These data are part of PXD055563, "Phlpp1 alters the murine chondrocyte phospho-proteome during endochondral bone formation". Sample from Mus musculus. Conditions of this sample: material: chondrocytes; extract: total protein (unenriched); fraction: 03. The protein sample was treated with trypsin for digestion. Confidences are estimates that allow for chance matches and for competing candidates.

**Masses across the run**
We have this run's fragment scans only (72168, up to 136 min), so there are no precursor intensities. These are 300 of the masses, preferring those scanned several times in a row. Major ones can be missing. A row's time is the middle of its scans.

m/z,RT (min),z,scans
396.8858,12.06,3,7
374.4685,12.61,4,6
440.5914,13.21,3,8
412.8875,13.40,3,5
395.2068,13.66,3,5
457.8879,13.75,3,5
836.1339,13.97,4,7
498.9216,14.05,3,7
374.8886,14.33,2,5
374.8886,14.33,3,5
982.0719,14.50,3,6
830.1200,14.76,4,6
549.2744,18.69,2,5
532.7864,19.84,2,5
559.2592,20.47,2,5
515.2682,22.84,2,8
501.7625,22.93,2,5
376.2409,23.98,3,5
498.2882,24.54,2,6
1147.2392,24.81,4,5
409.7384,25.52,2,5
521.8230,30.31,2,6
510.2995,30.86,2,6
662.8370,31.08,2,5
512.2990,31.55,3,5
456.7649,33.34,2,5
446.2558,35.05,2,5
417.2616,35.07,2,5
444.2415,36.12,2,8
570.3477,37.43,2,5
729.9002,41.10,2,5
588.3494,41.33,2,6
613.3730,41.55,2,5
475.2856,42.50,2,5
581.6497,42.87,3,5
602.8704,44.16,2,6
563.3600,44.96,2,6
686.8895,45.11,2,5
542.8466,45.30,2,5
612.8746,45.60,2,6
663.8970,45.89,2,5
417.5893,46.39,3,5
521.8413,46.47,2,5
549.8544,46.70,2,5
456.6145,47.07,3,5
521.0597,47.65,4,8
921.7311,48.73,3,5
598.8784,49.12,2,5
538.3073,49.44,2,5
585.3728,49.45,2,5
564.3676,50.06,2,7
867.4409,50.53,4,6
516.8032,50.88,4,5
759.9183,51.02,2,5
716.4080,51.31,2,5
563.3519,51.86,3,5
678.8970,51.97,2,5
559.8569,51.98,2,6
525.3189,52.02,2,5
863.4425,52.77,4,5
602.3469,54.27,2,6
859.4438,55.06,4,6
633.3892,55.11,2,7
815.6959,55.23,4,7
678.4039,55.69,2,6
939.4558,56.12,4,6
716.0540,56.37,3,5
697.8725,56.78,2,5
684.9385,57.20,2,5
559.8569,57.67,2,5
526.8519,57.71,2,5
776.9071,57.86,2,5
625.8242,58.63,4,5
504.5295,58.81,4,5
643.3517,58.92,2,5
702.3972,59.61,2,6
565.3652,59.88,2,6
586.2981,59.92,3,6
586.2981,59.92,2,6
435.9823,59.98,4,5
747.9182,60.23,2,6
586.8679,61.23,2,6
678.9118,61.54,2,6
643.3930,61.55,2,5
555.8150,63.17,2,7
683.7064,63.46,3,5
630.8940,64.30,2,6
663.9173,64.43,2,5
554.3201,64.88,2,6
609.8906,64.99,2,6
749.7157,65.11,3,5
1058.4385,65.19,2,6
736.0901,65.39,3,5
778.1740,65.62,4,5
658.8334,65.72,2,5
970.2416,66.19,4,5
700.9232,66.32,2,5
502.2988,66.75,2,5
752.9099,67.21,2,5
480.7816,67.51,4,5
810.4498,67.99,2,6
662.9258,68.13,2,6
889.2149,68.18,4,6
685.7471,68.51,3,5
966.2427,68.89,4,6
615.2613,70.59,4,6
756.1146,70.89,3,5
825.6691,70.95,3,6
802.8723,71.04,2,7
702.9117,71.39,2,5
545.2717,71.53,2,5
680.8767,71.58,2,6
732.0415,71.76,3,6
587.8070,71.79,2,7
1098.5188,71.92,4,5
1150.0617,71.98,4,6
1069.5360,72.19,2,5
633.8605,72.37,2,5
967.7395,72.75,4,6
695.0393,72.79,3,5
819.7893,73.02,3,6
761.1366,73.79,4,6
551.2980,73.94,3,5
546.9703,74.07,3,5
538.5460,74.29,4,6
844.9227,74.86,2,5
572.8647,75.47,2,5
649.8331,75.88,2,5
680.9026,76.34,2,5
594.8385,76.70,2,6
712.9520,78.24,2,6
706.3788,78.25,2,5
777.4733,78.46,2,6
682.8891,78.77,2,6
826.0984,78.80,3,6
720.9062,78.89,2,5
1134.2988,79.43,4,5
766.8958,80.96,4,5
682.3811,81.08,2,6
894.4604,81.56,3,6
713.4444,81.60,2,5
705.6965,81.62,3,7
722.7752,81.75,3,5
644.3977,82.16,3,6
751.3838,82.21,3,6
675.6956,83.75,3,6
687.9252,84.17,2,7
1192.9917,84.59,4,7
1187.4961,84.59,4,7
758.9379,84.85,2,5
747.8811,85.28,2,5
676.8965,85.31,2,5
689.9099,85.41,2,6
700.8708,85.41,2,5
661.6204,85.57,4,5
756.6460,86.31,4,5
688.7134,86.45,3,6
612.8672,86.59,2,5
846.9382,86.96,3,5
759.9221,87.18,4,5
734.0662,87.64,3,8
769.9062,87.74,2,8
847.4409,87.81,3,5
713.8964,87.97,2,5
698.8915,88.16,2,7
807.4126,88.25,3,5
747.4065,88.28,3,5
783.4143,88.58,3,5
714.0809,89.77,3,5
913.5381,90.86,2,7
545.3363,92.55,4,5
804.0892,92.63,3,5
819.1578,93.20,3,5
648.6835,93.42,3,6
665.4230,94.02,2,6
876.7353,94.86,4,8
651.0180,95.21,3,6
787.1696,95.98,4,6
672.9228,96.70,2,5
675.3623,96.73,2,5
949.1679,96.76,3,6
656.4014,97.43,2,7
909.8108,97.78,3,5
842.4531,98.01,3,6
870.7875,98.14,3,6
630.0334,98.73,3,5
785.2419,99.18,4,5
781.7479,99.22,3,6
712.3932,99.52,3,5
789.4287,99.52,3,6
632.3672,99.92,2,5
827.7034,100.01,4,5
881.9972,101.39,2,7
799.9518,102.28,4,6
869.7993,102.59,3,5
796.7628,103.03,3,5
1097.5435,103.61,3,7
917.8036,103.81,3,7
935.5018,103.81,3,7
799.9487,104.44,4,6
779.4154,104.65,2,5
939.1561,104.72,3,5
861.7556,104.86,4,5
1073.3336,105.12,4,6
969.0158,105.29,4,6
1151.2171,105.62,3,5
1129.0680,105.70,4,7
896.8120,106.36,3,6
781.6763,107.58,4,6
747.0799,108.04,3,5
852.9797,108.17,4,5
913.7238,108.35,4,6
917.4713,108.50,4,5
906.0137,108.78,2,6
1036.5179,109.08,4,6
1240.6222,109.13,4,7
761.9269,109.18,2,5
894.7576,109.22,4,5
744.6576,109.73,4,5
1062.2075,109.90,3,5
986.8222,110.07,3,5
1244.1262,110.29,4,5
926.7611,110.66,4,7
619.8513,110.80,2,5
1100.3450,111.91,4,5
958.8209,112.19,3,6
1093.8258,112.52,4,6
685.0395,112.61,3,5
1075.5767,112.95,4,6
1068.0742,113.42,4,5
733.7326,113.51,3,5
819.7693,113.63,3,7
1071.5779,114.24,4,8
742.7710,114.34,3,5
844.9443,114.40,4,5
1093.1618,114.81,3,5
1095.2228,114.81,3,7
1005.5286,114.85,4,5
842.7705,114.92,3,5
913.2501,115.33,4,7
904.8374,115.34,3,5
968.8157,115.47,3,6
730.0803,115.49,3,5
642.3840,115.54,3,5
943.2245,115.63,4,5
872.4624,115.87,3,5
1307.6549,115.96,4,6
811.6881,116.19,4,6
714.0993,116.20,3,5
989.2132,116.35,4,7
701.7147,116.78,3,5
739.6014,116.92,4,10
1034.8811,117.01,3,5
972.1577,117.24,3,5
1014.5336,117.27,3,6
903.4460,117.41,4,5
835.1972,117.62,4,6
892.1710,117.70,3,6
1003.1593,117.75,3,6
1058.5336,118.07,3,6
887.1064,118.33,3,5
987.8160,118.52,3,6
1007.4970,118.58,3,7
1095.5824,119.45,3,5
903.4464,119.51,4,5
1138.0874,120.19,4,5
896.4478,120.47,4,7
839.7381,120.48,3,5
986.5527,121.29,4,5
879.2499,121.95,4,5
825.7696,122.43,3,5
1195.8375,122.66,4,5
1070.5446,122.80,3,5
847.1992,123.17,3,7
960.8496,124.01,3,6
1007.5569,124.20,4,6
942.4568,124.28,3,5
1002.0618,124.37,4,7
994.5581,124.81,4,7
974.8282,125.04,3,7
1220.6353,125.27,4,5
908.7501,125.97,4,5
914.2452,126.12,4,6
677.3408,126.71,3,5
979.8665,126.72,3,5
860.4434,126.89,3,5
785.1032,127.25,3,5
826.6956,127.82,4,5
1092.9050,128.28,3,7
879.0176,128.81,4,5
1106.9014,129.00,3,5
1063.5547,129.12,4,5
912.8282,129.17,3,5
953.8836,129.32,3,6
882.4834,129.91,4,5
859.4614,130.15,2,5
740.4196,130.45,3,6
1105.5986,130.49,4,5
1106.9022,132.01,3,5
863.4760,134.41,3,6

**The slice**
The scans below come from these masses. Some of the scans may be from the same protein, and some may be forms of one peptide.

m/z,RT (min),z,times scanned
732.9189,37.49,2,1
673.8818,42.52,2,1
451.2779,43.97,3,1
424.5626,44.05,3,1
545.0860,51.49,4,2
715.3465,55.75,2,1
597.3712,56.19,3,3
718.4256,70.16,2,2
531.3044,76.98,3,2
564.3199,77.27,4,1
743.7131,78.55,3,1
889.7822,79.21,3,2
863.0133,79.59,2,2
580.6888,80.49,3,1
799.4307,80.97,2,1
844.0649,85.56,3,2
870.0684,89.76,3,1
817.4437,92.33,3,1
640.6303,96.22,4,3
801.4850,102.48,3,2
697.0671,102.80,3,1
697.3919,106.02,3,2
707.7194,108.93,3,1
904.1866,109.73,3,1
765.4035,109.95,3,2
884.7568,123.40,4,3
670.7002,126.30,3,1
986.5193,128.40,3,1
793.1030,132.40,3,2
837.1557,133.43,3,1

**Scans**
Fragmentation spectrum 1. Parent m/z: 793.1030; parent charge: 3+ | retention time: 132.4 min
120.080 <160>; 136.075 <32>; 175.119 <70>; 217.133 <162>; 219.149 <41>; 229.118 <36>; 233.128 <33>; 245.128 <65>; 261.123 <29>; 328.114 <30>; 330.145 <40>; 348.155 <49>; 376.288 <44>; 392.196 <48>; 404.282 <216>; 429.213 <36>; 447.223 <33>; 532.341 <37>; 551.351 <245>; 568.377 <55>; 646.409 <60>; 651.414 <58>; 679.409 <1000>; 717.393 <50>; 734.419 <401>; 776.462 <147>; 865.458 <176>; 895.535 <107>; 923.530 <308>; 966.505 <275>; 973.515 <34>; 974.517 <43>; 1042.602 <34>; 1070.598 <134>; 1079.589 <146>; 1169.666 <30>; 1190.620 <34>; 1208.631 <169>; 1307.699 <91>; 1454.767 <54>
Identified fragments: 679.41 [b3]; 734.42 [y6]; 923.53 [b5]; 966.51 [y8]; 551.35 [b2]; 404.28 [b1]; 865.46 [y7]; 1208.63 [y10]; 217.13 [PF-CO internal]; 120.08 [immonium F]; 776.46 [b4]; 1079.59 [y9]; 1070.60 [b6]; 895.54 [a5]; 1307.70 [y11]; 175.12 [y1]; 245.13 [PF internal]; 651.41 [a3]; 1454.77 [y12]; 717.39 [y6-NH3]; 348.16 [PYS internal]; 392.20 [PFF internal]; 376.29 [a1]; 330.15 [TMP internal]; 229.12 [VE internal]; 1042.60 [a6]; 1190.62 [y10-H2O]; 233.13 [PY-CO internal]; 447.22 [PYSV internal]; 136.08 [immonium Y]; 1169.67 [b7]; 261.12 [PY internal]
What it could be: {"(+304.21)-VFQPFFVELTMPYSVIR": "very high, 99%"}

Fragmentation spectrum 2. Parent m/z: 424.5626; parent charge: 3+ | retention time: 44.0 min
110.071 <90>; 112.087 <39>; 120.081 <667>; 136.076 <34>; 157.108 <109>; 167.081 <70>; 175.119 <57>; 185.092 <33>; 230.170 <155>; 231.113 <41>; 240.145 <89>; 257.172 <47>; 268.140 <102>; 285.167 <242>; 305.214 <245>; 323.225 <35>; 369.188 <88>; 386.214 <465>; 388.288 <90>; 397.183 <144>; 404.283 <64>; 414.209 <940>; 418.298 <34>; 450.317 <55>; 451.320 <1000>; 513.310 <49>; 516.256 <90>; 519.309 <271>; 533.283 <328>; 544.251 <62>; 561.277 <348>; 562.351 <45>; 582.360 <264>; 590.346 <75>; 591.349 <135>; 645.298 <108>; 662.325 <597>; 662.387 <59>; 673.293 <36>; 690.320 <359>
Identified fragments: 451.32 [y1]; 414.21 [b3]; 120.08 [immonium F]; 662.33 [a5]; 386.21 [a3]; 690.32 [b5]; 561.28 [b4]; 533.28 [a4]; 582.36 [y2]; 305.21 [intact tag]; 285.17 [b2]; 397.18 [b3-NH3]; 268.14 [b2-NH3]; 544.25 [b4-NH3]; 257.17 [a2]; 112.09 [immonium R-NH3]; 673.29 [b5-NH3]
What it could be: {"RQEFEMK(+304.21)": "very high, 99%"}

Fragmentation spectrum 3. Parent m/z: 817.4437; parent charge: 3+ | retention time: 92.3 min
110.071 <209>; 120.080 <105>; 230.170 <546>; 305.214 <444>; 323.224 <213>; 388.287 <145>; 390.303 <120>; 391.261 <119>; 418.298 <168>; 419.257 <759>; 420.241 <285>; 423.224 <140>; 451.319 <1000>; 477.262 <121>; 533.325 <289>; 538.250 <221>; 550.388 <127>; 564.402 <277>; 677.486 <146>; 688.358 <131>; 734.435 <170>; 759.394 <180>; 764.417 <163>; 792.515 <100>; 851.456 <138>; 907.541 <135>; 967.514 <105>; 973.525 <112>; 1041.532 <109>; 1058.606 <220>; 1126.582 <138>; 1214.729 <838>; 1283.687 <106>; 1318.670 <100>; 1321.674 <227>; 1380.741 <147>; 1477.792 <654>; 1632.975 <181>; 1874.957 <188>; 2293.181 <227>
Identified fragments: 451.32 [y1]; 1477.79 [y10]; 305.21 [intact tag]; 420.24 [b1]; 759.39 [b5]; 1380.74 [y9]; 688.36 [b4]; 550.39 [y2]; 477.26 [b2]; 973.53 [b7]; 1283.69 [y8]; 967.51 [y5-NH3]
What it could be: {"(+304.21)-DGPNALTPPPTTPEWVK(+304.21) + a sodium ion in place of a proton (+21.982 Da) (site open)": "high, 90%"}

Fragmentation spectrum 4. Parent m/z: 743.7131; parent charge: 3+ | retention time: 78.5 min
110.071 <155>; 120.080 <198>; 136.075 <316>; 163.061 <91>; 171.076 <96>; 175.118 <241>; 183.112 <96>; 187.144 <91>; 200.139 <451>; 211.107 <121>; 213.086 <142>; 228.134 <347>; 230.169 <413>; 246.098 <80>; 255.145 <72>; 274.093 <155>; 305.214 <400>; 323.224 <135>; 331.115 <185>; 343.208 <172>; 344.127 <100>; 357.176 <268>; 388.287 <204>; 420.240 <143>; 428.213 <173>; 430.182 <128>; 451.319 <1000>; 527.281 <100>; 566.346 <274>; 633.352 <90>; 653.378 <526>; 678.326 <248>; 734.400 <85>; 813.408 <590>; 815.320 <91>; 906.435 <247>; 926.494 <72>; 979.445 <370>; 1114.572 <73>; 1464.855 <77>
Identified fragments: 451.32 [y1]; 813.41 [y4]; 653.38 [y3]; 200.14 [a2]; 305.21 [intact tag]; 228.13 [b2]; 566.35 [y2]; 357.18 [b3]; 428.21 [b4]; 211.11 [b2-NH3]; 527.28 [b5]; 1114.57 [y7]; 926.49 [y5]
What it could be: {"NLEAVETLGSTSTIC(+57.02)SDK(+304.21)": "very high, 99%"}

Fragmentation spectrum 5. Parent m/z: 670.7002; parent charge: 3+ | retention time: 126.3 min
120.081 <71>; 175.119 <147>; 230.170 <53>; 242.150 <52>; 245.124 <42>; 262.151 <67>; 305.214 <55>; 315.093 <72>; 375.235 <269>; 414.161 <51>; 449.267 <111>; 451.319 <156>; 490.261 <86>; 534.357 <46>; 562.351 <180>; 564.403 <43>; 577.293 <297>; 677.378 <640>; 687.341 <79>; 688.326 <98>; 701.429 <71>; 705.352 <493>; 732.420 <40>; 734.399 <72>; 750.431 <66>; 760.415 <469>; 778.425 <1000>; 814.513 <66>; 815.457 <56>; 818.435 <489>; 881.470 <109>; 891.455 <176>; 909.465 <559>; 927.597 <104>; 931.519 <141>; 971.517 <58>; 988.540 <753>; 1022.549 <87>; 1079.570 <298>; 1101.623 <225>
Identified fragments: 778.43 [b5]; 988.54 [y9]; 677.38 [b4]; 909.47 [b6]; 705.35 [y6]; 818.44 [y7]; 760.42 [b5-H2O]; 1079.57 [b8]; 577.29 [y5]; 375.24 [y3]; 1101.62 [y10]; 562.35 [b3]; 891.46 [b6-H2O]; 175.12 [y1]; 931.52 [y8]; 449.27 [b2]; 881.47 [a6]; 688.33 [y6-NH3]; 1022.55 [b7]; 490.26 [y4]; 687.34 [y6-H2O]; 262.15 [y2]; 750.43 [a5]; 971.52 [y9-NH3]; 305.21 [intact tag]; 242.15 [LQ internal]; 534.36 [a3]; 245.12 [y2-NH3]
What it could be: {"(+304.21)-GSLDTMLGLLQSDLSR": "very high, 99%"}

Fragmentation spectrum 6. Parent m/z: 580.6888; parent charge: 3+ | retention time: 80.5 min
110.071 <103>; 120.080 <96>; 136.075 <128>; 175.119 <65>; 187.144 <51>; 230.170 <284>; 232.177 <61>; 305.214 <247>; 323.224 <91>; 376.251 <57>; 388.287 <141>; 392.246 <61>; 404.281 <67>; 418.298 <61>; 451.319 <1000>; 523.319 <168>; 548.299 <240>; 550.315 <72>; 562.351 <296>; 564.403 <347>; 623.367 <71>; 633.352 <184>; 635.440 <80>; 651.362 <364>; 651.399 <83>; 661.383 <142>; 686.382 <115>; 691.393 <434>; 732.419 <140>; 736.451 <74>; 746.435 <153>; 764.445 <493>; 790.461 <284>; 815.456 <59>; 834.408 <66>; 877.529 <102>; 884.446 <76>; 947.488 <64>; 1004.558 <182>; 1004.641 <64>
Identified fragments: 451.32 [y1]; 764.45 [b5]; 651.36 [b4]; 564.40 [y2]; 305.21 [intact tag]; 633.35 [b4-H2O]; 746.44 [b5-H2O]; 877.53 [b6]; 635.44 [y3]; 736.45 [a5]; 550.32 [b3]; 623.37 [a4]; 392.25 [b1]
What it could be: {"(+304.21)-STGTLLNNAIK(+304.21)": "very high, 99%"}

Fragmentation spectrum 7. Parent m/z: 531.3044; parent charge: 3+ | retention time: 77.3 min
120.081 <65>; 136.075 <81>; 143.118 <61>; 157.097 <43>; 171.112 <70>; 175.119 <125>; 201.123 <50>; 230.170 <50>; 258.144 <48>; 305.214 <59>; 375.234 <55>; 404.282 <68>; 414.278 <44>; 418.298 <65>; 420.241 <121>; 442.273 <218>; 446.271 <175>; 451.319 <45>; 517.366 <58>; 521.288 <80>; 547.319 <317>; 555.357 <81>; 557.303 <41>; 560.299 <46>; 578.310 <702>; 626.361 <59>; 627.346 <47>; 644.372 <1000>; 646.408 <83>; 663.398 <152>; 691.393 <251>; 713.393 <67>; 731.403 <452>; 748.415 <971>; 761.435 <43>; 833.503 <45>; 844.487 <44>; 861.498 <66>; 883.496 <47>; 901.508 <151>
Identified fragments: 644.37 [y6]; 748.42 [b5]; 578.31 [b3]; 731.40 [y7]; 547.32 [y5]; 691.39 [b4]; 446.27 [y4]; 663.40 [a4]; 901.51 [y9]; 175.12 [y1]; 420.24 [b1]; 521.29 [b2]; 171.11 [GL internal]; 713.39 [y7-H2O]; 861.50 [b6]; 143.12 [GL-CO internal]; 305.21 [intact tag]; 626.36 [y6-H2O]; 375.23 [y3]; 201.12 [LS internal]; 258.14 [GLS internal]; 883.50 [y9-H2O]; 627.35 [y6-NH3]; 560.30 [b3-H2O]; 833.50 [a6]; 844.49 [y8]
What it could be: {"(+304.21)-DTGLGLSPTASLR": "very high, 99%"}

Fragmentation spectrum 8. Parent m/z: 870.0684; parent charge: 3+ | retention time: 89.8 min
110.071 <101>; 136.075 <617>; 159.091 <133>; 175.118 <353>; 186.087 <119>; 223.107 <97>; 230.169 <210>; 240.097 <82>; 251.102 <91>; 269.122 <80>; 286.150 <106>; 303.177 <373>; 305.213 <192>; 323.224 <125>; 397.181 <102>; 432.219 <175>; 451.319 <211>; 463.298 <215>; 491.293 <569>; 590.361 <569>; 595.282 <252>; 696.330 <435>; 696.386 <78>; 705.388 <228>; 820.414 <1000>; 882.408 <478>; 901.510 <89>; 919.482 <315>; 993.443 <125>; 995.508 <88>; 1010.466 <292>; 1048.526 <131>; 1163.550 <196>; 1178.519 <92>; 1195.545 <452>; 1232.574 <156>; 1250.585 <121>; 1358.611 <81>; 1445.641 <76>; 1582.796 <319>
Identified fragments: 820.41 [b4]; 136.08 [immonium Y]; 491.29 [b1]; 590.36 [b2]; 882.41 [y6]; 1195.55 [y9]; 696.33 [y5]; 303.18 [y2]; 175.12 [y1]; 919.48 [b5]; 1010.47 [y7]; 595.28 [y4]; 705.39 [b3]; 463.30 [a1]; 1163.55 [b7]; 305.21 [intact tag]; 432.22 [y3]; 1232.57 [b8-H2O]; 159.09 [immonium W]; 1048.53 [b6]; 993.44 [y7-NH3]; 1250.59 [b8]; 186.09 [GQ internal]; 286.15 [y2-NH3]; 223.11 [SY-CO internal]; 1178.52 [y9-NH3]; 251.10 [SY internal]; 1358.61 [y10]; 1445.64 [y11]
What it could be: {"(+304.21)-WVN(+0.98)DVEDSYGQQWTYEQR": "very high, 99%"}

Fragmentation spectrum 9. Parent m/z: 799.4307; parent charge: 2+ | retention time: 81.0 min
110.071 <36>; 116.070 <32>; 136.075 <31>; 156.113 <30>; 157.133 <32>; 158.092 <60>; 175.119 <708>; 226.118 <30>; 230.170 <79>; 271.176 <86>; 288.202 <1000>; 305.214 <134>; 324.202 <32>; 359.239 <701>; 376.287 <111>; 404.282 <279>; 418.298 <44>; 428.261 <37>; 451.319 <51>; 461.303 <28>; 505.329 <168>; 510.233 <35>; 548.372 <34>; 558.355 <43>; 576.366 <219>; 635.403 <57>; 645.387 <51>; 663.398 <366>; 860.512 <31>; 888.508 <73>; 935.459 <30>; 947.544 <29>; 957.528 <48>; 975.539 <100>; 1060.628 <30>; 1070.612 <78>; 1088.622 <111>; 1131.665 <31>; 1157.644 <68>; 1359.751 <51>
Identified fragments: 288.20 [y2]; 175.12 [y1]; 359.24 [y3]; 663.40 [b4]; 404.28 [b1]; 576.37 [b3]; 505.33 [b2]; 305.21 [intact tag]; 376.29 [a1]; 1088.62 [b8]; 975.54 [b7]; 271.18 [y2-NH3]; 1070.61 [b8-H2O]; 888.51 [b6]; 158.09 [y1-NH3]; 635.40 [a4]; 645.39 [b4-H2O]; 957.53 [b7-H2O]; 558.36 [b3-H2O]; 510.23 [y4]; 548.37 [a3]; 860.51 [a6]; 1060.63 [a8]; 935.46 [y8]; 226.12 [PQ internal]; 947.54 [a7]
What it could be: {"(+304.21)-VTASPQSLC(+47.98)ALR": "high, 90%"}

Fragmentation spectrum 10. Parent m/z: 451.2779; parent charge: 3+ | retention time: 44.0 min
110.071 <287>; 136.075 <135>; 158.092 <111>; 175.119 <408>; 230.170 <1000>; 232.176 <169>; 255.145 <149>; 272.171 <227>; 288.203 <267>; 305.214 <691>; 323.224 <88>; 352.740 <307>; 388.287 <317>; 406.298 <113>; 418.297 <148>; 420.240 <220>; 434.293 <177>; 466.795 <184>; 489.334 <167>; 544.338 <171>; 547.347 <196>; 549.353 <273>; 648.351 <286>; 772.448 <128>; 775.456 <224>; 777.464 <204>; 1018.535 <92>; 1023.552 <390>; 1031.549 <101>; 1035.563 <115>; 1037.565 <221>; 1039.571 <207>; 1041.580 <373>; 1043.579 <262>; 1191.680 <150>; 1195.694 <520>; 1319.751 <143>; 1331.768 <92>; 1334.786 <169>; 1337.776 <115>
Identified fragments: none made
What it could be: unknown

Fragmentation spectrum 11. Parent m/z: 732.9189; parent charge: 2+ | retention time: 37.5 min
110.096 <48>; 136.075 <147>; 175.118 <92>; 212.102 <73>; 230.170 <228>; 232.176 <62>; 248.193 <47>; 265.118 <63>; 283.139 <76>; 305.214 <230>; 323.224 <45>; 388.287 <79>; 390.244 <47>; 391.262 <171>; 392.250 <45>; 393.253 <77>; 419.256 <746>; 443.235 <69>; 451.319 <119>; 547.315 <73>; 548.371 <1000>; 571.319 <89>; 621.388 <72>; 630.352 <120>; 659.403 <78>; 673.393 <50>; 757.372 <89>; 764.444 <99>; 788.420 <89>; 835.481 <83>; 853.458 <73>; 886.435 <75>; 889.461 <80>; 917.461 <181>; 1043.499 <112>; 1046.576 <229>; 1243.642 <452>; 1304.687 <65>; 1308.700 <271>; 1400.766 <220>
Identified fragments: 548.37 [y2]; 419.26 [b1]; 305.21 [intact tag]; 1046.58 [y7]; 917.46 [b6]; 391.26 [a1]; 630.35 [b3]; 451.32 [y1]; 764.44 [y4]; 788.42 [b5]; 835.48 [y5]; 659.40 [y3-H2O]; 283.14 [PNA internal]; 212.10 [PN internal]
What it could be: {"(+304.21)-NPNASEPK(+304.21)": "very high, 99%"}

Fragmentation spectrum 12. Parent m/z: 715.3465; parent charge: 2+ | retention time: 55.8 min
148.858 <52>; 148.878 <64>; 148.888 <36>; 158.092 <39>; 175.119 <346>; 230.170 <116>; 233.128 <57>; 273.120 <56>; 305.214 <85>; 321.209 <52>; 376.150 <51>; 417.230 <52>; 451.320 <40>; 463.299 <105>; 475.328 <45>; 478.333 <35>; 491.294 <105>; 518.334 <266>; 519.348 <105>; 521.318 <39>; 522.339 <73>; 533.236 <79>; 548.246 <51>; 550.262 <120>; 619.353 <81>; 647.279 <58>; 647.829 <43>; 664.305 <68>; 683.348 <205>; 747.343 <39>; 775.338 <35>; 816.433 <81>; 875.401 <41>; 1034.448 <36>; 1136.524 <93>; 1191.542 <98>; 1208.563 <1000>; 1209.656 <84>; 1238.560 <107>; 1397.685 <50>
Identified fragments: 175.12 [y1]; 683.35 [precursor-CH4SO²⁺]; 550.26 [y4]; 463.30 [a1]; 491.29 [b1]; 305.21 [intact tag]; 619.35 [b2]; 816.43 [b4-CH4SO]; 533.24 [y4-NH3]; 664.31 [y5]; 647.28 [y5-NH3]; 273.12 [y2-NH3]; 376.15 [PYD internal]; 875.40 [y7-CH4SO]; 747.34 [y6-CH4SO]; 158.09 [y1-NH3]
What it could be: {"(+304.21)-WQM(+15.99)NPYDR": "very high, 99%"}

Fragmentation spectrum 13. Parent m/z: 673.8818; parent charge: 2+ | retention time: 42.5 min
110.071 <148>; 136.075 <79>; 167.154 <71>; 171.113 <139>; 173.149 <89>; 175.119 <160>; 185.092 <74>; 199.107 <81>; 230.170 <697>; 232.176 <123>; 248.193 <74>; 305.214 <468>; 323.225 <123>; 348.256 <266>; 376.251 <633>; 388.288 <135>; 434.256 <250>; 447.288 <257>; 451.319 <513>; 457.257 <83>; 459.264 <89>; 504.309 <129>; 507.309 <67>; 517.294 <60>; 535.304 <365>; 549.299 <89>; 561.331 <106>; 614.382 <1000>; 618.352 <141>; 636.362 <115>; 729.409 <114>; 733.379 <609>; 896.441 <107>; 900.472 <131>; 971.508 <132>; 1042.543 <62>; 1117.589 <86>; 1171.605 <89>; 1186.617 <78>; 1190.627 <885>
Identified fragments: 614.38 [y2]; 376.25 [b1]; 733.38 [b6]; 451.32 [y1]; 305.21 [intact tag]; 348.26 [a1]; 447.29 [b2]; 618.35 [b5]; 971.51 [y7]; 900.47 [y6]; 504.31 [b3]; 729.41 [y3]; 896.44 [b7]; 561.33 [b4]; 136.08 [immonium Y]
What it could be: {"(+304.21)-AAGGGN(+0.98)YK(+304.21)": "very high, 99%"}

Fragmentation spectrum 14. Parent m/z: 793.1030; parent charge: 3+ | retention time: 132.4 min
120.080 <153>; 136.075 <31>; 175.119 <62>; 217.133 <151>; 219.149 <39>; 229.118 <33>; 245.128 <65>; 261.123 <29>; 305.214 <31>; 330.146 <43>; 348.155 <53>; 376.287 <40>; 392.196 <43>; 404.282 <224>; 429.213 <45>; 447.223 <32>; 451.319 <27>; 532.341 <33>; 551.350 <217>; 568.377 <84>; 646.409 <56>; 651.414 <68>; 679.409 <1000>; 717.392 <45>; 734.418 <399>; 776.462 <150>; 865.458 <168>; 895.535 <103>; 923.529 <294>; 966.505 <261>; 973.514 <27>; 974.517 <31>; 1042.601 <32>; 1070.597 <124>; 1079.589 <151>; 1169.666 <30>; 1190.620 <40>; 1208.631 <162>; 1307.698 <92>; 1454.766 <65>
The same precursor as scan 1 and at about the same time. Shared peaks include scan 1's y1, y6, y7, y8, y9, y10, y11 and y12.
Identified fragments: 679.41 [b3]; 734.42 [y6]; 923.53 [b5]; 966.51 [y8]; 404.28 [b1]; 551.35 [b2]; 865.46 [y7]; 1208.63 [y10]; 120.08 [immonium F]; 217.13 [PF-CO internal]; 1079.59 [y9]; 776.46 [b4]; 1070.60 [b6]; 895.54 [a5]; 1307.70 [y11]; 651.41 [a3]; 1454.77 [y12]; 245.13 [PF internal]; 175.12 [y1]; 348.16 [PYS internal]; 717.39 [y6-NH3]; 392.20 [PFF internal]; 330.15 [TMP internal]; 376.29 [a1]; 1190.62 [y10-H2O]; 229.12 [VE internal]; 447.22 [PYSV internal]; 1042.60 [a6]; 305.21 [intact tag]; 136.08 [immonium Y]; 1169.67 [b7]; 261.12 [PY internal]
What it could be: {"(+304.21)-VFQPFFVELTMPYSVIR": "very high, 99%"}

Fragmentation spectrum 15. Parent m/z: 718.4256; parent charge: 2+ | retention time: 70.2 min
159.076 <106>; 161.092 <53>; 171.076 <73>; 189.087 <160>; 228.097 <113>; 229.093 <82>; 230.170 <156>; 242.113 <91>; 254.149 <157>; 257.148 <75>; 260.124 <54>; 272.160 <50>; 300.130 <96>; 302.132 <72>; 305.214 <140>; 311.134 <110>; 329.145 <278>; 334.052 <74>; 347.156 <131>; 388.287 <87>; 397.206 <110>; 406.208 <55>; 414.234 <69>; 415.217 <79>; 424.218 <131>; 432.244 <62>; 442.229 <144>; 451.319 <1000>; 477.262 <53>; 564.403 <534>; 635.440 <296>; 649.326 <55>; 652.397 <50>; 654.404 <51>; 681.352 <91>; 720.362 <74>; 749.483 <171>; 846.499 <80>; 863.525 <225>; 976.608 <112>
Relative to scan 6, the neutral mass is about 304.21 Da lighter. Recurring here: that scan's y1, y2 and y3. Shifted by that mass: scan 6's b4 to 347.16.
Identified fragments: 451.32 [y1]; 564.40 [y2]; 635.44 [y3]; 329.15 [b4-H2O]; 863.53 [y5]; 749.48 [y4]; 189.09 [b2]; 254.15 [GTL-H2O internal]; 442.23 [b5-H2O]; 305.21 [intact tag]; 347.16 [b4]; 228.10 [b3-H2O]; 976.61 [y6]; 159.08 [TG internal]; 300.13 [NNA internal]; 242.11 [TGT-H2O internal]; 229.09 [NN internal]; 846.50 [y5-NH3]; 171.08 [b2-H2O]; 260.12 [TGT internal]; 161.09 [a2]; 272.16 [GTL internal]
What it could be: {"STGTLLNNAIK(+304.21)": "very high, 99%"}

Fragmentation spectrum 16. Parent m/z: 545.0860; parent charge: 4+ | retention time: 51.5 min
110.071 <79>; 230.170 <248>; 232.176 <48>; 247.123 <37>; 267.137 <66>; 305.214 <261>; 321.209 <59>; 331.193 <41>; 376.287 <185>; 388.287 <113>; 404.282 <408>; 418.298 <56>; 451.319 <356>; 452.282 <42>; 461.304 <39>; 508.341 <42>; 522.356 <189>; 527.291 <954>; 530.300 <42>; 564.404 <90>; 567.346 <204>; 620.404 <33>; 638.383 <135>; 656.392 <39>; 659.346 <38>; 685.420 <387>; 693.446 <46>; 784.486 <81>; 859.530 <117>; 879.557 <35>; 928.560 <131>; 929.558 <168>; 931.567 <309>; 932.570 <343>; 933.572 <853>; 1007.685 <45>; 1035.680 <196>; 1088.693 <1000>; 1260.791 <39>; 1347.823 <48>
Identified fragments: 451.32 [y1]; 305.21 [intact tag]; 1035.68 [b4]; 564.40 [y2]; 110.07 [immonium H]; 418.30 [b1]; 1347.82 [b7]; 693.45 [y3]; 1007.69 [a4]; 1260.79 [b6]
What it could be: {"(+304.21)-LQGK(+304.21)PQSHELK(+304.21)": "high, 90%"}

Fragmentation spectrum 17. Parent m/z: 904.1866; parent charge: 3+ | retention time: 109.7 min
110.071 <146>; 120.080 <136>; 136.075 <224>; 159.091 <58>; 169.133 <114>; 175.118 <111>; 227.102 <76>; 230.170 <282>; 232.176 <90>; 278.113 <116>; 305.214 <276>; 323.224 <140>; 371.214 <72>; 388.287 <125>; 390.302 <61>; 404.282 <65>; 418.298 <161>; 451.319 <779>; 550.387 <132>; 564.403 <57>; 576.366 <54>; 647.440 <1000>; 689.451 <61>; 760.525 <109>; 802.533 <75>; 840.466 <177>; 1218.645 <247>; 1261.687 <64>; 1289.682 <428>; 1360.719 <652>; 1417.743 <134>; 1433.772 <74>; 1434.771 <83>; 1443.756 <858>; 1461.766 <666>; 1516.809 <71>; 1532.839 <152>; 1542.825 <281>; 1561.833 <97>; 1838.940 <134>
Identified fragments: 647.44 [y3]; 1443.76 [b11-H2O]; 451.32 [y1]; 1461.77 [b11]; 1360.72 [b10]; 1289.68 [b9]; 1542.83 [b12-H2O]; 305.21 [intact tag]; 1218.65 [b8]; 136.08 [immonium Y]; 550.39 [y2]; 278.11 [YN internal]; 760.53 [y4]; 1434.77 [a11 isotope]; 227.10 [PE internal]; 1433.77 [a11]; 1261.69 [a9]
What it could be: {"(+304.21)-MRPEAELSAATVYNLLPVK(+304.21)": "high, 90%"}

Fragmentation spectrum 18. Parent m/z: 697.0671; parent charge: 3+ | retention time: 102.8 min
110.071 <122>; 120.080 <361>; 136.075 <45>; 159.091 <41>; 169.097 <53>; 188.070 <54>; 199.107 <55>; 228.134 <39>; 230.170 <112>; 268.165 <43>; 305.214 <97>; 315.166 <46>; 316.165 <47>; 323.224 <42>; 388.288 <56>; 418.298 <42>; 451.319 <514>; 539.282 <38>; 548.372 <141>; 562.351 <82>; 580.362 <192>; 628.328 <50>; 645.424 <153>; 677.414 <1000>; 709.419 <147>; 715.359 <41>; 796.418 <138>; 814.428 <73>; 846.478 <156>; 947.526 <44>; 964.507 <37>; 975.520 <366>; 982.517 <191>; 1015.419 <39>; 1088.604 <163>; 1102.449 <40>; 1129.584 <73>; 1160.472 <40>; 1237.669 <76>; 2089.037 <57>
Identified fragments: 677.41 [y3]; 451.32 [y1]; 120.08 [immonium F]; 580.36 [y2]; 982.52 [b10]; 796.42 [b8-H2O]; 305.21 [intact tag]; 562.35 [y2-H2O]; 814.43 [b8]; 1129.58 [b11]; 169.10 [b2-H2O]; 316.17 [PAF internal]; 315.17 [SVQ internal]; 268.17 [b3-H2O]; 228.13 [VQ internal]; 964.51 [b10-H2O]
What it could be: {"VSVQLEASPAFLAVPEK(+304.21)": "high, 90%"}

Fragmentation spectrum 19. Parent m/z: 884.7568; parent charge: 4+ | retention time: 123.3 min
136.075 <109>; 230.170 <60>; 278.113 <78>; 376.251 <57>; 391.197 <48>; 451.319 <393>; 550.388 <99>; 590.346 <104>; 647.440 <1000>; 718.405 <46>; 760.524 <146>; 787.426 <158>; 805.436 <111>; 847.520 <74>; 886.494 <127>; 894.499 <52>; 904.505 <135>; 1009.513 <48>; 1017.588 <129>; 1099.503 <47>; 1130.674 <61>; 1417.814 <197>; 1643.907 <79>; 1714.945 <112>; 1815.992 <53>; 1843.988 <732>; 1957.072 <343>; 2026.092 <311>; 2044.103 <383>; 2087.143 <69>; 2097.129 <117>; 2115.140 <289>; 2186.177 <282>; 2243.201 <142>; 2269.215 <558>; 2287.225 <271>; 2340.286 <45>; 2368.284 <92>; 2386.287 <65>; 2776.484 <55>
Relative to scan 17, the neutral mass is about 825.46 Da heavier. Recurring here: scan 17's y1, y2, y3 and y4. Shifted by that mass: that scan's b8 to 2044.10 (b16 here), b9 to 2115.14 (b17 here), b10 to 2186.18 (b18 here), b11 to 2287.23 (b19 here).
Identified fragments: 647.44 [y3]; 1843.99 [b14]; 2269.22 [b19-H2O]; 451.32 [y1]; 2044.10 [b16]; 1957.07 [b15]; 2026.09 [b16-H2O]; 2115.14 [b17]; 2186.18 [b18]; 2287.23 [b19]; 1417.81 [b10]; 787.43 [b5-H2O]; 760.52 [y4]; 904.51 [b6]; 1017.59 [b7]; 886.49 [b6-H2O]; 2097.13 [b17-H2O]; 1714.95 [b13]; 805.44 [b5]; 136.08 [immonium Y]; 590.35 [b3]; 550.39 [y2]; 2368.28 [b20-H2O]; 1643.91 [b12]; 278.11 [YN internal]; 2087.14 [a17]; 2386.29 [b20]; 1130.67 [b8]; 376.25 [b1]; 2776.48 [b23]; 1815.99 [a14]; 391.20 [YNL internal]; 718.41 [b4]
What it could be: {"(+304.21)-AVDQSVLLMRPEAELSAATVYNLLPVK(+304.21)": "very high, 99%"}

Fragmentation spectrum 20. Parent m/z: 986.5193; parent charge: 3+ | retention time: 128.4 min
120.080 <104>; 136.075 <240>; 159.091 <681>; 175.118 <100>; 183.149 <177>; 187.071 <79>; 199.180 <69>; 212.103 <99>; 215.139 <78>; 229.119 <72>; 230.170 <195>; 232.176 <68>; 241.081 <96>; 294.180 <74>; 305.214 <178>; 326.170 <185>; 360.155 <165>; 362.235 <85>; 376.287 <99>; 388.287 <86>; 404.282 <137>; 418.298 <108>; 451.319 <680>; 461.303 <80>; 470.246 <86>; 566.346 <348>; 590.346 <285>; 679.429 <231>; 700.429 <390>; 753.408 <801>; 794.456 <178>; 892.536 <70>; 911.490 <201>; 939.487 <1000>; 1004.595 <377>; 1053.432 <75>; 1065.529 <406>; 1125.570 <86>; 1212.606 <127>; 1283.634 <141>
Identified fragments: 939.49 [b5]; 753.41 [b4]; 159.09 [immonium W]; 451.32 [y1]; 1004.60 [y6]; 566.35 [y2]; 590.35 [b3]; 136.08 [immonium Y]; 679.43 [y3]; 911.49 [a5]; 326.17 [PID internal]; 305.21 [intact tag]; 794.46 [y4]; 1283.63 [b8]; 404.28 [b1]; 1212.61 [b7]; 376.29 [a1]; 1125.57 [b6]; 461.30 [b2]; 187.07 [GE internal]; 229.12 [ID internal]
What it could be: {"(+304.21)-VGEYWWSAILEGEEPIDIDK(+304.21)": "very high, 99%"}

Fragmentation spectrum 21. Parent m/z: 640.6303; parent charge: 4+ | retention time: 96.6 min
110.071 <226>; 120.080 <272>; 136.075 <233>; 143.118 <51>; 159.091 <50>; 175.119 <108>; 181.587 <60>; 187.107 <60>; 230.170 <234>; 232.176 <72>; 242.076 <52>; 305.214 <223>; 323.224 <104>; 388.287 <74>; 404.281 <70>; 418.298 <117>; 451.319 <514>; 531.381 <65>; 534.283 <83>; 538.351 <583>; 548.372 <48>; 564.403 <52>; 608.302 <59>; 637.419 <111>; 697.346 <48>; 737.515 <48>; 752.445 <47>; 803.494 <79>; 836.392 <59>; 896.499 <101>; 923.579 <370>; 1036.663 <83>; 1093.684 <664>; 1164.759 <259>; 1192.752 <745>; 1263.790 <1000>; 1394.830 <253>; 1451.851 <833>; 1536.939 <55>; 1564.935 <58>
Identified fragments: 1263.79 [b7]; 1451.85 [b9]; 1192.75 [b6]; 1093.68 [b5]; 538.35 [y2]; 451.32 [y1]; 923.58 [b3]; 1164.76 [a6]; 1394.83 [b8]; 305.21 [intact tag]; 637.42 [y3]; 896.50 [y6]; 1036.66 [b4]; 187.11 [VS internal]; 1564.94 [b10]; 1536.94 [a10]; 737.52 [b1]; 752.45 [y4]
What it could be: {"(+304.21)-K(+304.21)ADIGVAMGIVGSDVSK(+304.21)": "very high, 99%"}

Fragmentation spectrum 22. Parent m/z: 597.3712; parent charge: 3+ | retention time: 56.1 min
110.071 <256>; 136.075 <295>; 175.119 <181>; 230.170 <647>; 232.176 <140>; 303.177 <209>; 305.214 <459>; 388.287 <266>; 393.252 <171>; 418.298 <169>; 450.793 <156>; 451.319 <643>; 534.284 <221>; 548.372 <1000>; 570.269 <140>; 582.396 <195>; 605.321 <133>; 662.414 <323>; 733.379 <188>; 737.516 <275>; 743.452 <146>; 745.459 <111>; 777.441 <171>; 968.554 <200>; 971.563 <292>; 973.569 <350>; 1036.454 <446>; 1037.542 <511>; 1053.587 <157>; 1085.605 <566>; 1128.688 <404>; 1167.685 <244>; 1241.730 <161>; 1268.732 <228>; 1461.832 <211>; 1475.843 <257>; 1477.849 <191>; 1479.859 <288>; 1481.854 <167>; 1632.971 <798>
Identified fragments: 548.37 [y2]; 451.32 [y1]; 305.21 [intact tag]; 1128.69 [b4]; 662.41 [y3]; 136.08 [immonium Y]; 737.52 [b1]; 777.44 [y4]; 1053.59 [y6]; 450.79 [b2²⁺]
What it could be: {"(+304.21)-K(+304.21)YIDNPK(+304.21)": "very high, 99%"}

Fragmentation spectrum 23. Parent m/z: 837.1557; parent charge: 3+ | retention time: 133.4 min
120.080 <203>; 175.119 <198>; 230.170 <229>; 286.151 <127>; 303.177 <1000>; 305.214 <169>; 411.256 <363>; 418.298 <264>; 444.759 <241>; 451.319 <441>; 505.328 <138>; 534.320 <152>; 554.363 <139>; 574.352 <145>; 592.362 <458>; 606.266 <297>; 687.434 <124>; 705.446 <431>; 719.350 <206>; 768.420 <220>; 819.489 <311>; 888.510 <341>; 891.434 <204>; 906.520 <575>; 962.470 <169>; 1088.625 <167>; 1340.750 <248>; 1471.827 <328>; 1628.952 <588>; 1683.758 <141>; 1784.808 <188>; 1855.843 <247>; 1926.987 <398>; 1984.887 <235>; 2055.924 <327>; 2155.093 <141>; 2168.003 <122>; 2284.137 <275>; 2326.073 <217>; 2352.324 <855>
Identified fragments: none made
What it could be: unidentified

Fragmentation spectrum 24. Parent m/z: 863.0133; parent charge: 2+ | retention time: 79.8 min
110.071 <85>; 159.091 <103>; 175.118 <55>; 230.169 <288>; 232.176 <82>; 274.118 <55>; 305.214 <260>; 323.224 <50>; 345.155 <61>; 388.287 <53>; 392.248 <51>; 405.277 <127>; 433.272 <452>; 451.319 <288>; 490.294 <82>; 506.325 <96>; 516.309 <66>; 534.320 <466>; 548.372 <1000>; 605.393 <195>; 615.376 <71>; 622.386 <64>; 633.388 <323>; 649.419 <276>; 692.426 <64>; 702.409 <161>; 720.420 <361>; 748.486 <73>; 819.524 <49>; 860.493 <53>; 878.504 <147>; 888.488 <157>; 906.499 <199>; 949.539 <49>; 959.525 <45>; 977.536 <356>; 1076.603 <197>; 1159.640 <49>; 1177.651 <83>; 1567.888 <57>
Identified fragments: 548.37 [y2]; 534.32 [b2]; 433.27 [b1]; 720.42 [b4]; 977.54 [b6]; 633.39 [b3]; 451.32 [y1]; 649.42 [y3]; 305.21 [intact tag]; 906.50 [b5]; 1076.60 [b7]; 605.39 [a3]; 702.41 [b4-H2O]; 888.49 [b5-H2O]; 878.50 [a5]; 405.28 [a1]; 159.09 [immonium W]; 506.33 [a2]; 1177.65 [b8]; 748.49 [y4]; 615.38 [b3-H2O]; 516.31 [b2-H2O]; 692.43 [a4]; 345.16 [SWA internal]; 274.12 [SW internal]; 1159.64 [b8-H2O]; 949.54 [a6]; 819.52 [y5]; 959.53 [b6-H2O]
What it could be: {"(+304.21)-QTVSWAVTPK(+304.21)": "very high, 99%"}

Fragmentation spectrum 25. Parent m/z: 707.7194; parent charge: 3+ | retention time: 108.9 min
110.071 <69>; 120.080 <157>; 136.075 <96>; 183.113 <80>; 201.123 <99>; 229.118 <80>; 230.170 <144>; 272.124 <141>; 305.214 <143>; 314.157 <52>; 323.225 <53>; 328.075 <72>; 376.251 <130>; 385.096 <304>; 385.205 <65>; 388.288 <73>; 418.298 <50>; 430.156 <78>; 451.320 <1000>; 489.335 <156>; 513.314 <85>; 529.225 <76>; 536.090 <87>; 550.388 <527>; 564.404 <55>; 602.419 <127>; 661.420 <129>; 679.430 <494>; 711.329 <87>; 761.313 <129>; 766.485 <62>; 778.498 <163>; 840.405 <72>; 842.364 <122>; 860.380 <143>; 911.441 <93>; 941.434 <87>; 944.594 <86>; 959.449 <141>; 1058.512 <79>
Identified fragments: 451.32 [y1]; 550.39 [y2]; 679.43 [y3]; 778.50 [y4]; 305.21 [intact tag]; 860.38 [b8]; 272.12 [VGD internal]; 959.45 [b9]; 661.42 [y3-H2O]; 761.31 [b7]; 842.36 [b8-H2O]; 201.12 [SI internal]; 941.43 [b9-H2O]; 229.12 [DL internal]; 183.11 [SI-H2O internal]; 1058.51 [b10]; 430.16 [NAED internal]; 385.21 [VGDL internal]
What it could be: {"MSINAEDVVVGDLVEVK(+304.21)": "very high, 99%"}

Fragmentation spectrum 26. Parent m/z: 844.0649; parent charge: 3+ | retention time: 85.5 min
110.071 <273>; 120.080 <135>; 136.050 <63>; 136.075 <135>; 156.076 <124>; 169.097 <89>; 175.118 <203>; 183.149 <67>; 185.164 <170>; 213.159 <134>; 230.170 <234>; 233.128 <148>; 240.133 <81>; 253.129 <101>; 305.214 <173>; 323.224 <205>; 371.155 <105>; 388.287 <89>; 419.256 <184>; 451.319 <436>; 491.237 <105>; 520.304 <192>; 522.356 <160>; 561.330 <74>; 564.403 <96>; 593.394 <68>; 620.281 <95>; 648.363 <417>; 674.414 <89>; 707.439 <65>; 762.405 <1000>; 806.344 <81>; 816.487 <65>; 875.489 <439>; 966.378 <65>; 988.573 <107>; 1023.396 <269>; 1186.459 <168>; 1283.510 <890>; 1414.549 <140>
Identified fragments: 762.41 [b4]; 1283.51 [y11]; 875.49 [b5]; 648.36 [b3]; 1023.40 [y9]; 175.12 [y1]; 520.30 [b2]; 419.26 [b1]; 305.21 [intact tag]; 1186.46 [y10]; 1414.55 [y12]; 136.08 [immonium Y]; 988.57 [b6]; 491.24 [y4]; 620.28 [y5]; 806.34 [y7]; 966.38 [y8]
What it could be: {"(+304.21)-NTQNLLQMPYGC(+57.02)GEQ(+0.98)NMAR": "moderate, 75%", "(+304.21)-NTQNLLQMPYGC(+57.02)GEQN(+0.98)MAR": "very low, 20%"}

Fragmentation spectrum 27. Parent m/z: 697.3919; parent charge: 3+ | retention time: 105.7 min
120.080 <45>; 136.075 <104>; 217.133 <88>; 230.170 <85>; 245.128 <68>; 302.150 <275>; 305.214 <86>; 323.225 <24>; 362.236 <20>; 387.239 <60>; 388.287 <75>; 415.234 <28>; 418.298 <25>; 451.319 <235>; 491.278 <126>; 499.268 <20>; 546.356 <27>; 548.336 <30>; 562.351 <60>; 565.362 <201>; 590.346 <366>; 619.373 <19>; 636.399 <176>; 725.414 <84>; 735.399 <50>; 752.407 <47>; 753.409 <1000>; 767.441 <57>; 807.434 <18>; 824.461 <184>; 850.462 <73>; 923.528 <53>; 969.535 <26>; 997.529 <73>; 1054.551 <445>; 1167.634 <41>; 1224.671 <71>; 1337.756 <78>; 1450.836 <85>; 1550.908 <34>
Identified fragments: 753.41 [b4]; 1054.55 [b7]; 590.35 [b3]; 302.15 [PFG internal]; 451.32 [y1]; 565.36 [y2]; 824.46 [y5]; 636.40 [y3]; 491.28 [b2]; 136.08 [immonium Y]; 217.13 [PF-CO internal]; 305.21 [intact tag]; 725.41 [a4]; 1337.76 [y10]; 850.46 [b5]; 997.53 [b6]; 245.13 [PF internal]; 562.35 [a3]; 767.44 [y4]; 923.53 [y6]; 735.40 [b4-H2O]; 120.08 [immonium F]; 1167.63 [b8]; 548.34 [y2-NH3]; 415.23 [PFGI internal]; 969.54 [a6]; 362.24 [b1]; 619.37 [y3-NH3]; 807.43 [y5-NH3]
What it could be: {"(+304.21)-GEVYPFGIVGMANK(+304.21)": "very high, 99%"}

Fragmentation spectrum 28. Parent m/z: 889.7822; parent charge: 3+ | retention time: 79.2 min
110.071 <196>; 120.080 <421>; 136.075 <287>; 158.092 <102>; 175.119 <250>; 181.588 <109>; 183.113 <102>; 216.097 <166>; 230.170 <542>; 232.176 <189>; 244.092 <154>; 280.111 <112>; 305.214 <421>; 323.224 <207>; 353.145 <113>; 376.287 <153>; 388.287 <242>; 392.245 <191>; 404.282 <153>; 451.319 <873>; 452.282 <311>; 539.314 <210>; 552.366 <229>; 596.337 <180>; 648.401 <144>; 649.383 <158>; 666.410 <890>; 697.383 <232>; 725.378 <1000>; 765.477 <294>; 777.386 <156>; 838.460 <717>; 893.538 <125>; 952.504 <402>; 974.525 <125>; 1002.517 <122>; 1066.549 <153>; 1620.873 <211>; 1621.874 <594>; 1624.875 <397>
Identified fragments: 725.38 [b4]; 666.41 [y3]; 451.32 [y1]; 838.46 [b5]; 305.21 [intact tag]; 120.08 [immonium F]; 952.50 [b6]; 452.28 [b1]; 765.48 [y4]; 697.38 [a4]; 552.37 [y2]; 539.31 [b2]; 596.34 [b3]; 216.10 [SQ internal]; 649.38 [y3-NH3]; 244.09 [NE internal]; 1066.55 [b7]; 648.40 [y3-H2O]; 893.54 [y5]
What it could be: {"(+304.21)-FSGELNNEGC(+57.02)FSQQVNTK(+304.21)": "very high, 99%"}

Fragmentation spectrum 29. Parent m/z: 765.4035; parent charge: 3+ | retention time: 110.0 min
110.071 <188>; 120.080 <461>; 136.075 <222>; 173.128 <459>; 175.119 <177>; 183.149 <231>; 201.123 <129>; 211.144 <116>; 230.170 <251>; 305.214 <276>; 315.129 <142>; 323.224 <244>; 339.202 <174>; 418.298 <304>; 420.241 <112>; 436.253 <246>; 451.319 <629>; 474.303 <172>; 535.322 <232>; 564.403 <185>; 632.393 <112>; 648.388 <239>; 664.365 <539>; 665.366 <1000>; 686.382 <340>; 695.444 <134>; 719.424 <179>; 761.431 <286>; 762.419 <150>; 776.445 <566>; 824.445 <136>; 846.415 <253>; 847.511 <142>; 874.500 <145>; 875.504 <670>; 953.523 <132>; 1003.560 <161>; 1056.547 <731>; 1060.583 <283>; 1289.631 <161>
Identified fragments: 1056.55 [y9]; 776.45 [b5]; 120.08 [immonium F]; 686.38 [y6]; 418.30 [b1]; 305.21 [intact tag]; 846.42 [y7]; 648.39 [b3]; 719.42 [b4]; 175.12 [y1]; 474.30 [y4]
What it could be: {"(+304.21)-ITEAGVTFDPLC(+57.02)PDLVSR": "very high, 99%"}

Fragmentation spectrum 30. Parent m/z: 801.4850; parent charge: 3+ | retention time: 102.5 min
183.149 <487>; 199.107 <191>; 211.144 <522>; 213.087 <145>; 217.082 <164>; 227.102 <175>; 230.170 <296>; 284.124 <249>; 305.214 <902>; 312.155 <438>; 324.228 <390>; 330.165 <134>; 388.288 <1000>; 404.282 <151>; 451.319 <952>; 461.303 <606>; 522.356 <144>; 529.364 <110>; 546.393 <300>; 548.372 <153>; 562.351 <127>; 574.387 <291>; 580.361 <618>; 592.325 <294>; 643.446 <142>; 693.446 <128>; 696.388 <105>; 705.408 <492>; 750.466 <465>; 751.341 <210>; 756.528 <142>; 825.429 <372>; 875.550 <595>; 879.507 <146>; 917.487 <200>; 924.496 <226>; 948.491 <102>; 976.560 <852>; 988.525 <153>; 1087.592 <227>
Identified fragments: 451.32 [y1]; 305.21 [intact tag]; 976.56 [y6]; 580.36 [y2]; 875.55 [b5]; 750.47 [y4]; 312.16 [b3-H2O]; 324.23 [PLL internal]; 284.12 [PEG internal]; 1087.59 [y7-H2O]; 217.08 [b2]; 879.51 [y5]; 643.45 [IK(+304.21)P internal]; 756.53 [IIK(+304.21)P internal]; 330.17 [b3]; 693.45 [y3]; 562.35 [y2-H2O]
What it could be: {"DTIIK(+304.21)PLLVEPEGLEK(+304.21)": "very high, 99%"}

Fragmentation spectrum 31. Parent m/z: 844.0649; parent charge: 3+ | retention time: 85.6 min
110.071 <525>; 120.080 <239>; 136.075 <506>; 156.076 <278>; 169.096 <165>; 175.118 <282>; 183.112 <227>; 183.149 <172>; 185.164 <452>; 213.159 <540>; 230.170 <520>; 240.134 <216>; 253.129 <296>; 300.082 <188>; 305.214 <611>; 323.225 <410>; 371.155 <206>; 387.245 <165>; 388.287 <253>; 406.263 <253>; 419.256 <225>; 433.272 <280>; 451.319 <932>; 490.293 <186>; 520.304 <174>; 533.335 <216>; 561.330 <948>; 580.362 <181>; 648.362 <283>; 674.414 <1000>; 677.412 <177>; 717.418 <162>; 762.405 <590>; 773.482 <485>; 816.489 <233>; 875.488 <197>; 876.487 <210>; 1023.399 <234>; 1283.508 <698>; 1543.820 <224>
Identified fragments: 1283.51 [y11]; 305.21 [intact tag]; 762.41 [b4]; 136.08 [immonium Y]; 648.36 [b3]; 175.12 [y1]; 1023.40 [y9]; 419.26 [b1]; 876.49 [b5 isotope]; 875.49 [b5]; 520.30 [b2]
What it could be: {"(+304.21)-NTQNLLQMPYGC(+57.02)GEQN(+0.98)MAR": "very low, 35%", "(+304.21)-NTQNLLQMPYGC(+57.02)GEQ(+0.98)NMAR": "very low, 15%"}

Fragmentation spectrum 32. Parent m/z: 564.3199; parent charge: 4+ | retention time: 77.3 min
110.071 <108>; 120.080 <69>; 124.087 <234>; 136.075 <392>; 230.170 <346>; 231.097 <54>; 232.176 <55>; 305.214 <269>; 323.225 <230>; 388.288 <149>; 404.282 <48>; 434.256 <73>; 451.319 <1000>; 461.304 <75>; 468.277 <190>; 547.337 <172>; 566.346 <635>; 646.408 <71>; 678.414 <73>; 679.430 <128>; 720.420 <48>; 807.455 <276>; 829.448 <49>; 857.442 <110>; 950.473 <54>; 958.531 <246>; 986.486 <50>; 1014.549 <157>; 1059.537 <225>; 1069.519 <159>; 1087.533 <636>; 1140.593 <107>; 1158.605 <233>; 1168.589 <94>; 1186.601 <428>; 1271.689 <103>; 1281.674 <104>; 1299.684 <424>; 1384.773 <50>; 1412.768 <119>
Identified fragments: 451.32 [y1]; 1087.53 [b7]; 566.35 [y2]; 1186.60 [b8]; 1299.68 [b9]; 136.08 [immonium Y]; 305.21 [intact tag]; 1158.61 [a8]; 1059.54 [a7]; 1069.52 [b7-H2O]; 679.43 [y3]; 1412.77 [b10]; 110.07 [immonium H]; 1281.67 [b9-H2O]; 1271.69 [a9]; 1168.59 [b8-H2O]; 950.47 [b6]; 1384.77 [a10]
What it could be: {"(+304.21)-TEVSNN(+0.98)HVLIYLDK(+304.21)": "low, 55%", "(+304.21)-TEVSN(+0.98)NHVLIYLDK(+304.21)": "low, 40%"}

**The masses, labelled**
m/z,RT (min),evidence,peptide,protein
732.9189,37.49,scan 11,(+304.21)-NPNASEPK(+304.21),Atp1a1
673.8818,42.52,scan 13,(+304.21)-AAGGGN(+0.98)YK(+304.21),Ddx1
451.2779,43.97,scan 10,unassigned,-
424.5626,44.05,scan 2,RQEFEMK(+304.21),"A2M of Bos taurus, a contaminant"
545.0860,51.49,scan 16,(+304.21)-LQGK(+304.21)PQSHELK(+304.21),Nudcd3
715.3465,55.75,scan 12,(+304.21)-WQM(+15.99)NPYDR,Ddx1
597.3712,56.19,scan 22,(+304.21)-K(+304.21)YIDNPK(+304.21),Ddx1
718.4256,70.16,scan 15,STGTLLNNAIK(+304.21),"A2M of Bos taurus, a contaminant"
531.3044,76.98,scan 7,(+304.21)-DTGLGLSPTASLR,"A2M of Bos taurus, a contaminant"
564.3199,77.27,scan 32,(+304.21)-TEVSNN(+0.98)HVLIYLDK(+304.21) (site uncertain),"A2M of Bos taurus, a contaminant"
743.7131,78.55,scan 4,NLEAVETLGSTSTIC(+57.02)SDK(+304.21),Atp1a1 (or a close relative)
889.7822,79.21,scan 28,(+304.21)-FSGELNNEGC(+57.02)FSQQVNTK(+304.21),"A2M of Bos taurus, a contaminant"
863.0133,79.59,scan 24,(+304.21)-QTVSWAVTPK(+304.21),"A2M of Bos taurus, a contaminant"
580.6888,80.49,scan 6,(+304.21)-STGTLLNNAIK(+304.21),"A2M of Bos taurus, a contaminant"
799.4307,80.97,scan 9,(+304.21)-VTASPQSLC(+47.98)ALR,"A2M of Bos taurus, a contaminant"
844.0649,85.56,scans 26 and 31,(+304.21)-NTQNLLQMPYGC(+57.02)GEQ(+0.98)NMAR (site uncertain),"A2M of Bos taurus, a contaminant"
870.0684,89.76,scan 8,(+304.21)-WVN(+0.98)DVEDSYGQQWTYEQR,Atp1a1
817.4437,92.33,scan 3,(+304.21)-DGPNALTPPPTTPEWVK(+304.21) with a sodium ion in place of a proton (+21.982 Da) (unlocalised),Atp1a1 (or a close relative)
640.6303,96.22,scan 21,(+304.21)-K(+304.21)ADIGVAMGIVGSDVSK(+304.21),Atp1a1
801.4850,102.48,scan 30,DTIIK(+304.21)PLLVEPEGLEK(+304.21),"A2M of Bos taurus, a contaminant"
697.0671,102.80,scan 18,VSVQLEASPAFLAVPEK(+304.21),"A2M of Bos taurus, a contaminant"
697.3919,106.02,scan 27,(+304.21)-GEVYPFGIVGMANK(+304.21),Csde1
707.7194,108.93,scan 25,MSINAEDVVVGDLVEVK(+304.21),Atp1a1
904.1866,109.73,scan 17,(+304.21)-MRPEAELSAATVYNLLPVK(+304.21),"A2M of Bos taurus, a contaminant"
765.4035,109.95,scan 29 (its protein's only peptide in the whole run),(+304.21)-ITEAGVTFDPLC(+57.02)PDLVSR,Pgghg (rests on one peptide)
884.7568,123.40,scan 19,(+304.21)-AVDQSVLLMRPEAELSAATVYNLLPVK(+304.21),"A2M of Bos taurus, a contaminant"
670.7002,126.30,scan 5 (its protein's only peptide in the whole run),(+304.21)-GSLDTMLGLLQSDLSR,Tgfb1i1 (rests on one peptide)
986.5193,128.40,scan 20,(+304.21)-VGEYWWSAILEGEEPIDIDK(+304.21),Nudcd3
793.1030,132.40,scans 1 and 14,(+304.21)-VFQPFFVELTMPYSVIR,"A2M of Bos taurus, a contaminant"
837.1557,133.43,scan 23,unassigned,-

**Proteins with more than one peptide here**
- Scans 1, 2, 6, 7, 9, 14, 15, 17, 18, 19, 24, 26, 28, 30 and 32: 13 peptides of Alpha-2-macroglobulin (A2M, Q7SIH1, Bos taurus), a common contaminant. These scans cover residues 290-307, 313-319, 587-625, 777-806, 826-842, 855-864, 898-913, 998-1016, 1119-1129 and 1444-1457 of its 1510 residues. Scan 31 may belong here too.
- Scans 3, 4, 8, 11, 21 and 25: 6 peptides of Sodium/potassium-transporting ATPase subunit alpha-1 (Atp1a1, Q8VDN2). These scans cover residues 75-91, 178-194, 360-377, 495-502, 727-743 and 894-911 of its 1023 residues. 2 of the peptides could also come from a close relative.
- Scans 12, 13 and 22: 3 peptides of ATP-dependent RNA helicase DDX1 (Ddx1, Q91VR5). These scans cover residues 91-98, 311-317 and 695-702 of its 740 residues.
- Scans 16 and 20: 2 peptides of NudC domain-containing protein 3 (Nudcd3, Q8R1N4). These scans cover residues 270-289 and 318-328 of its 363 residues.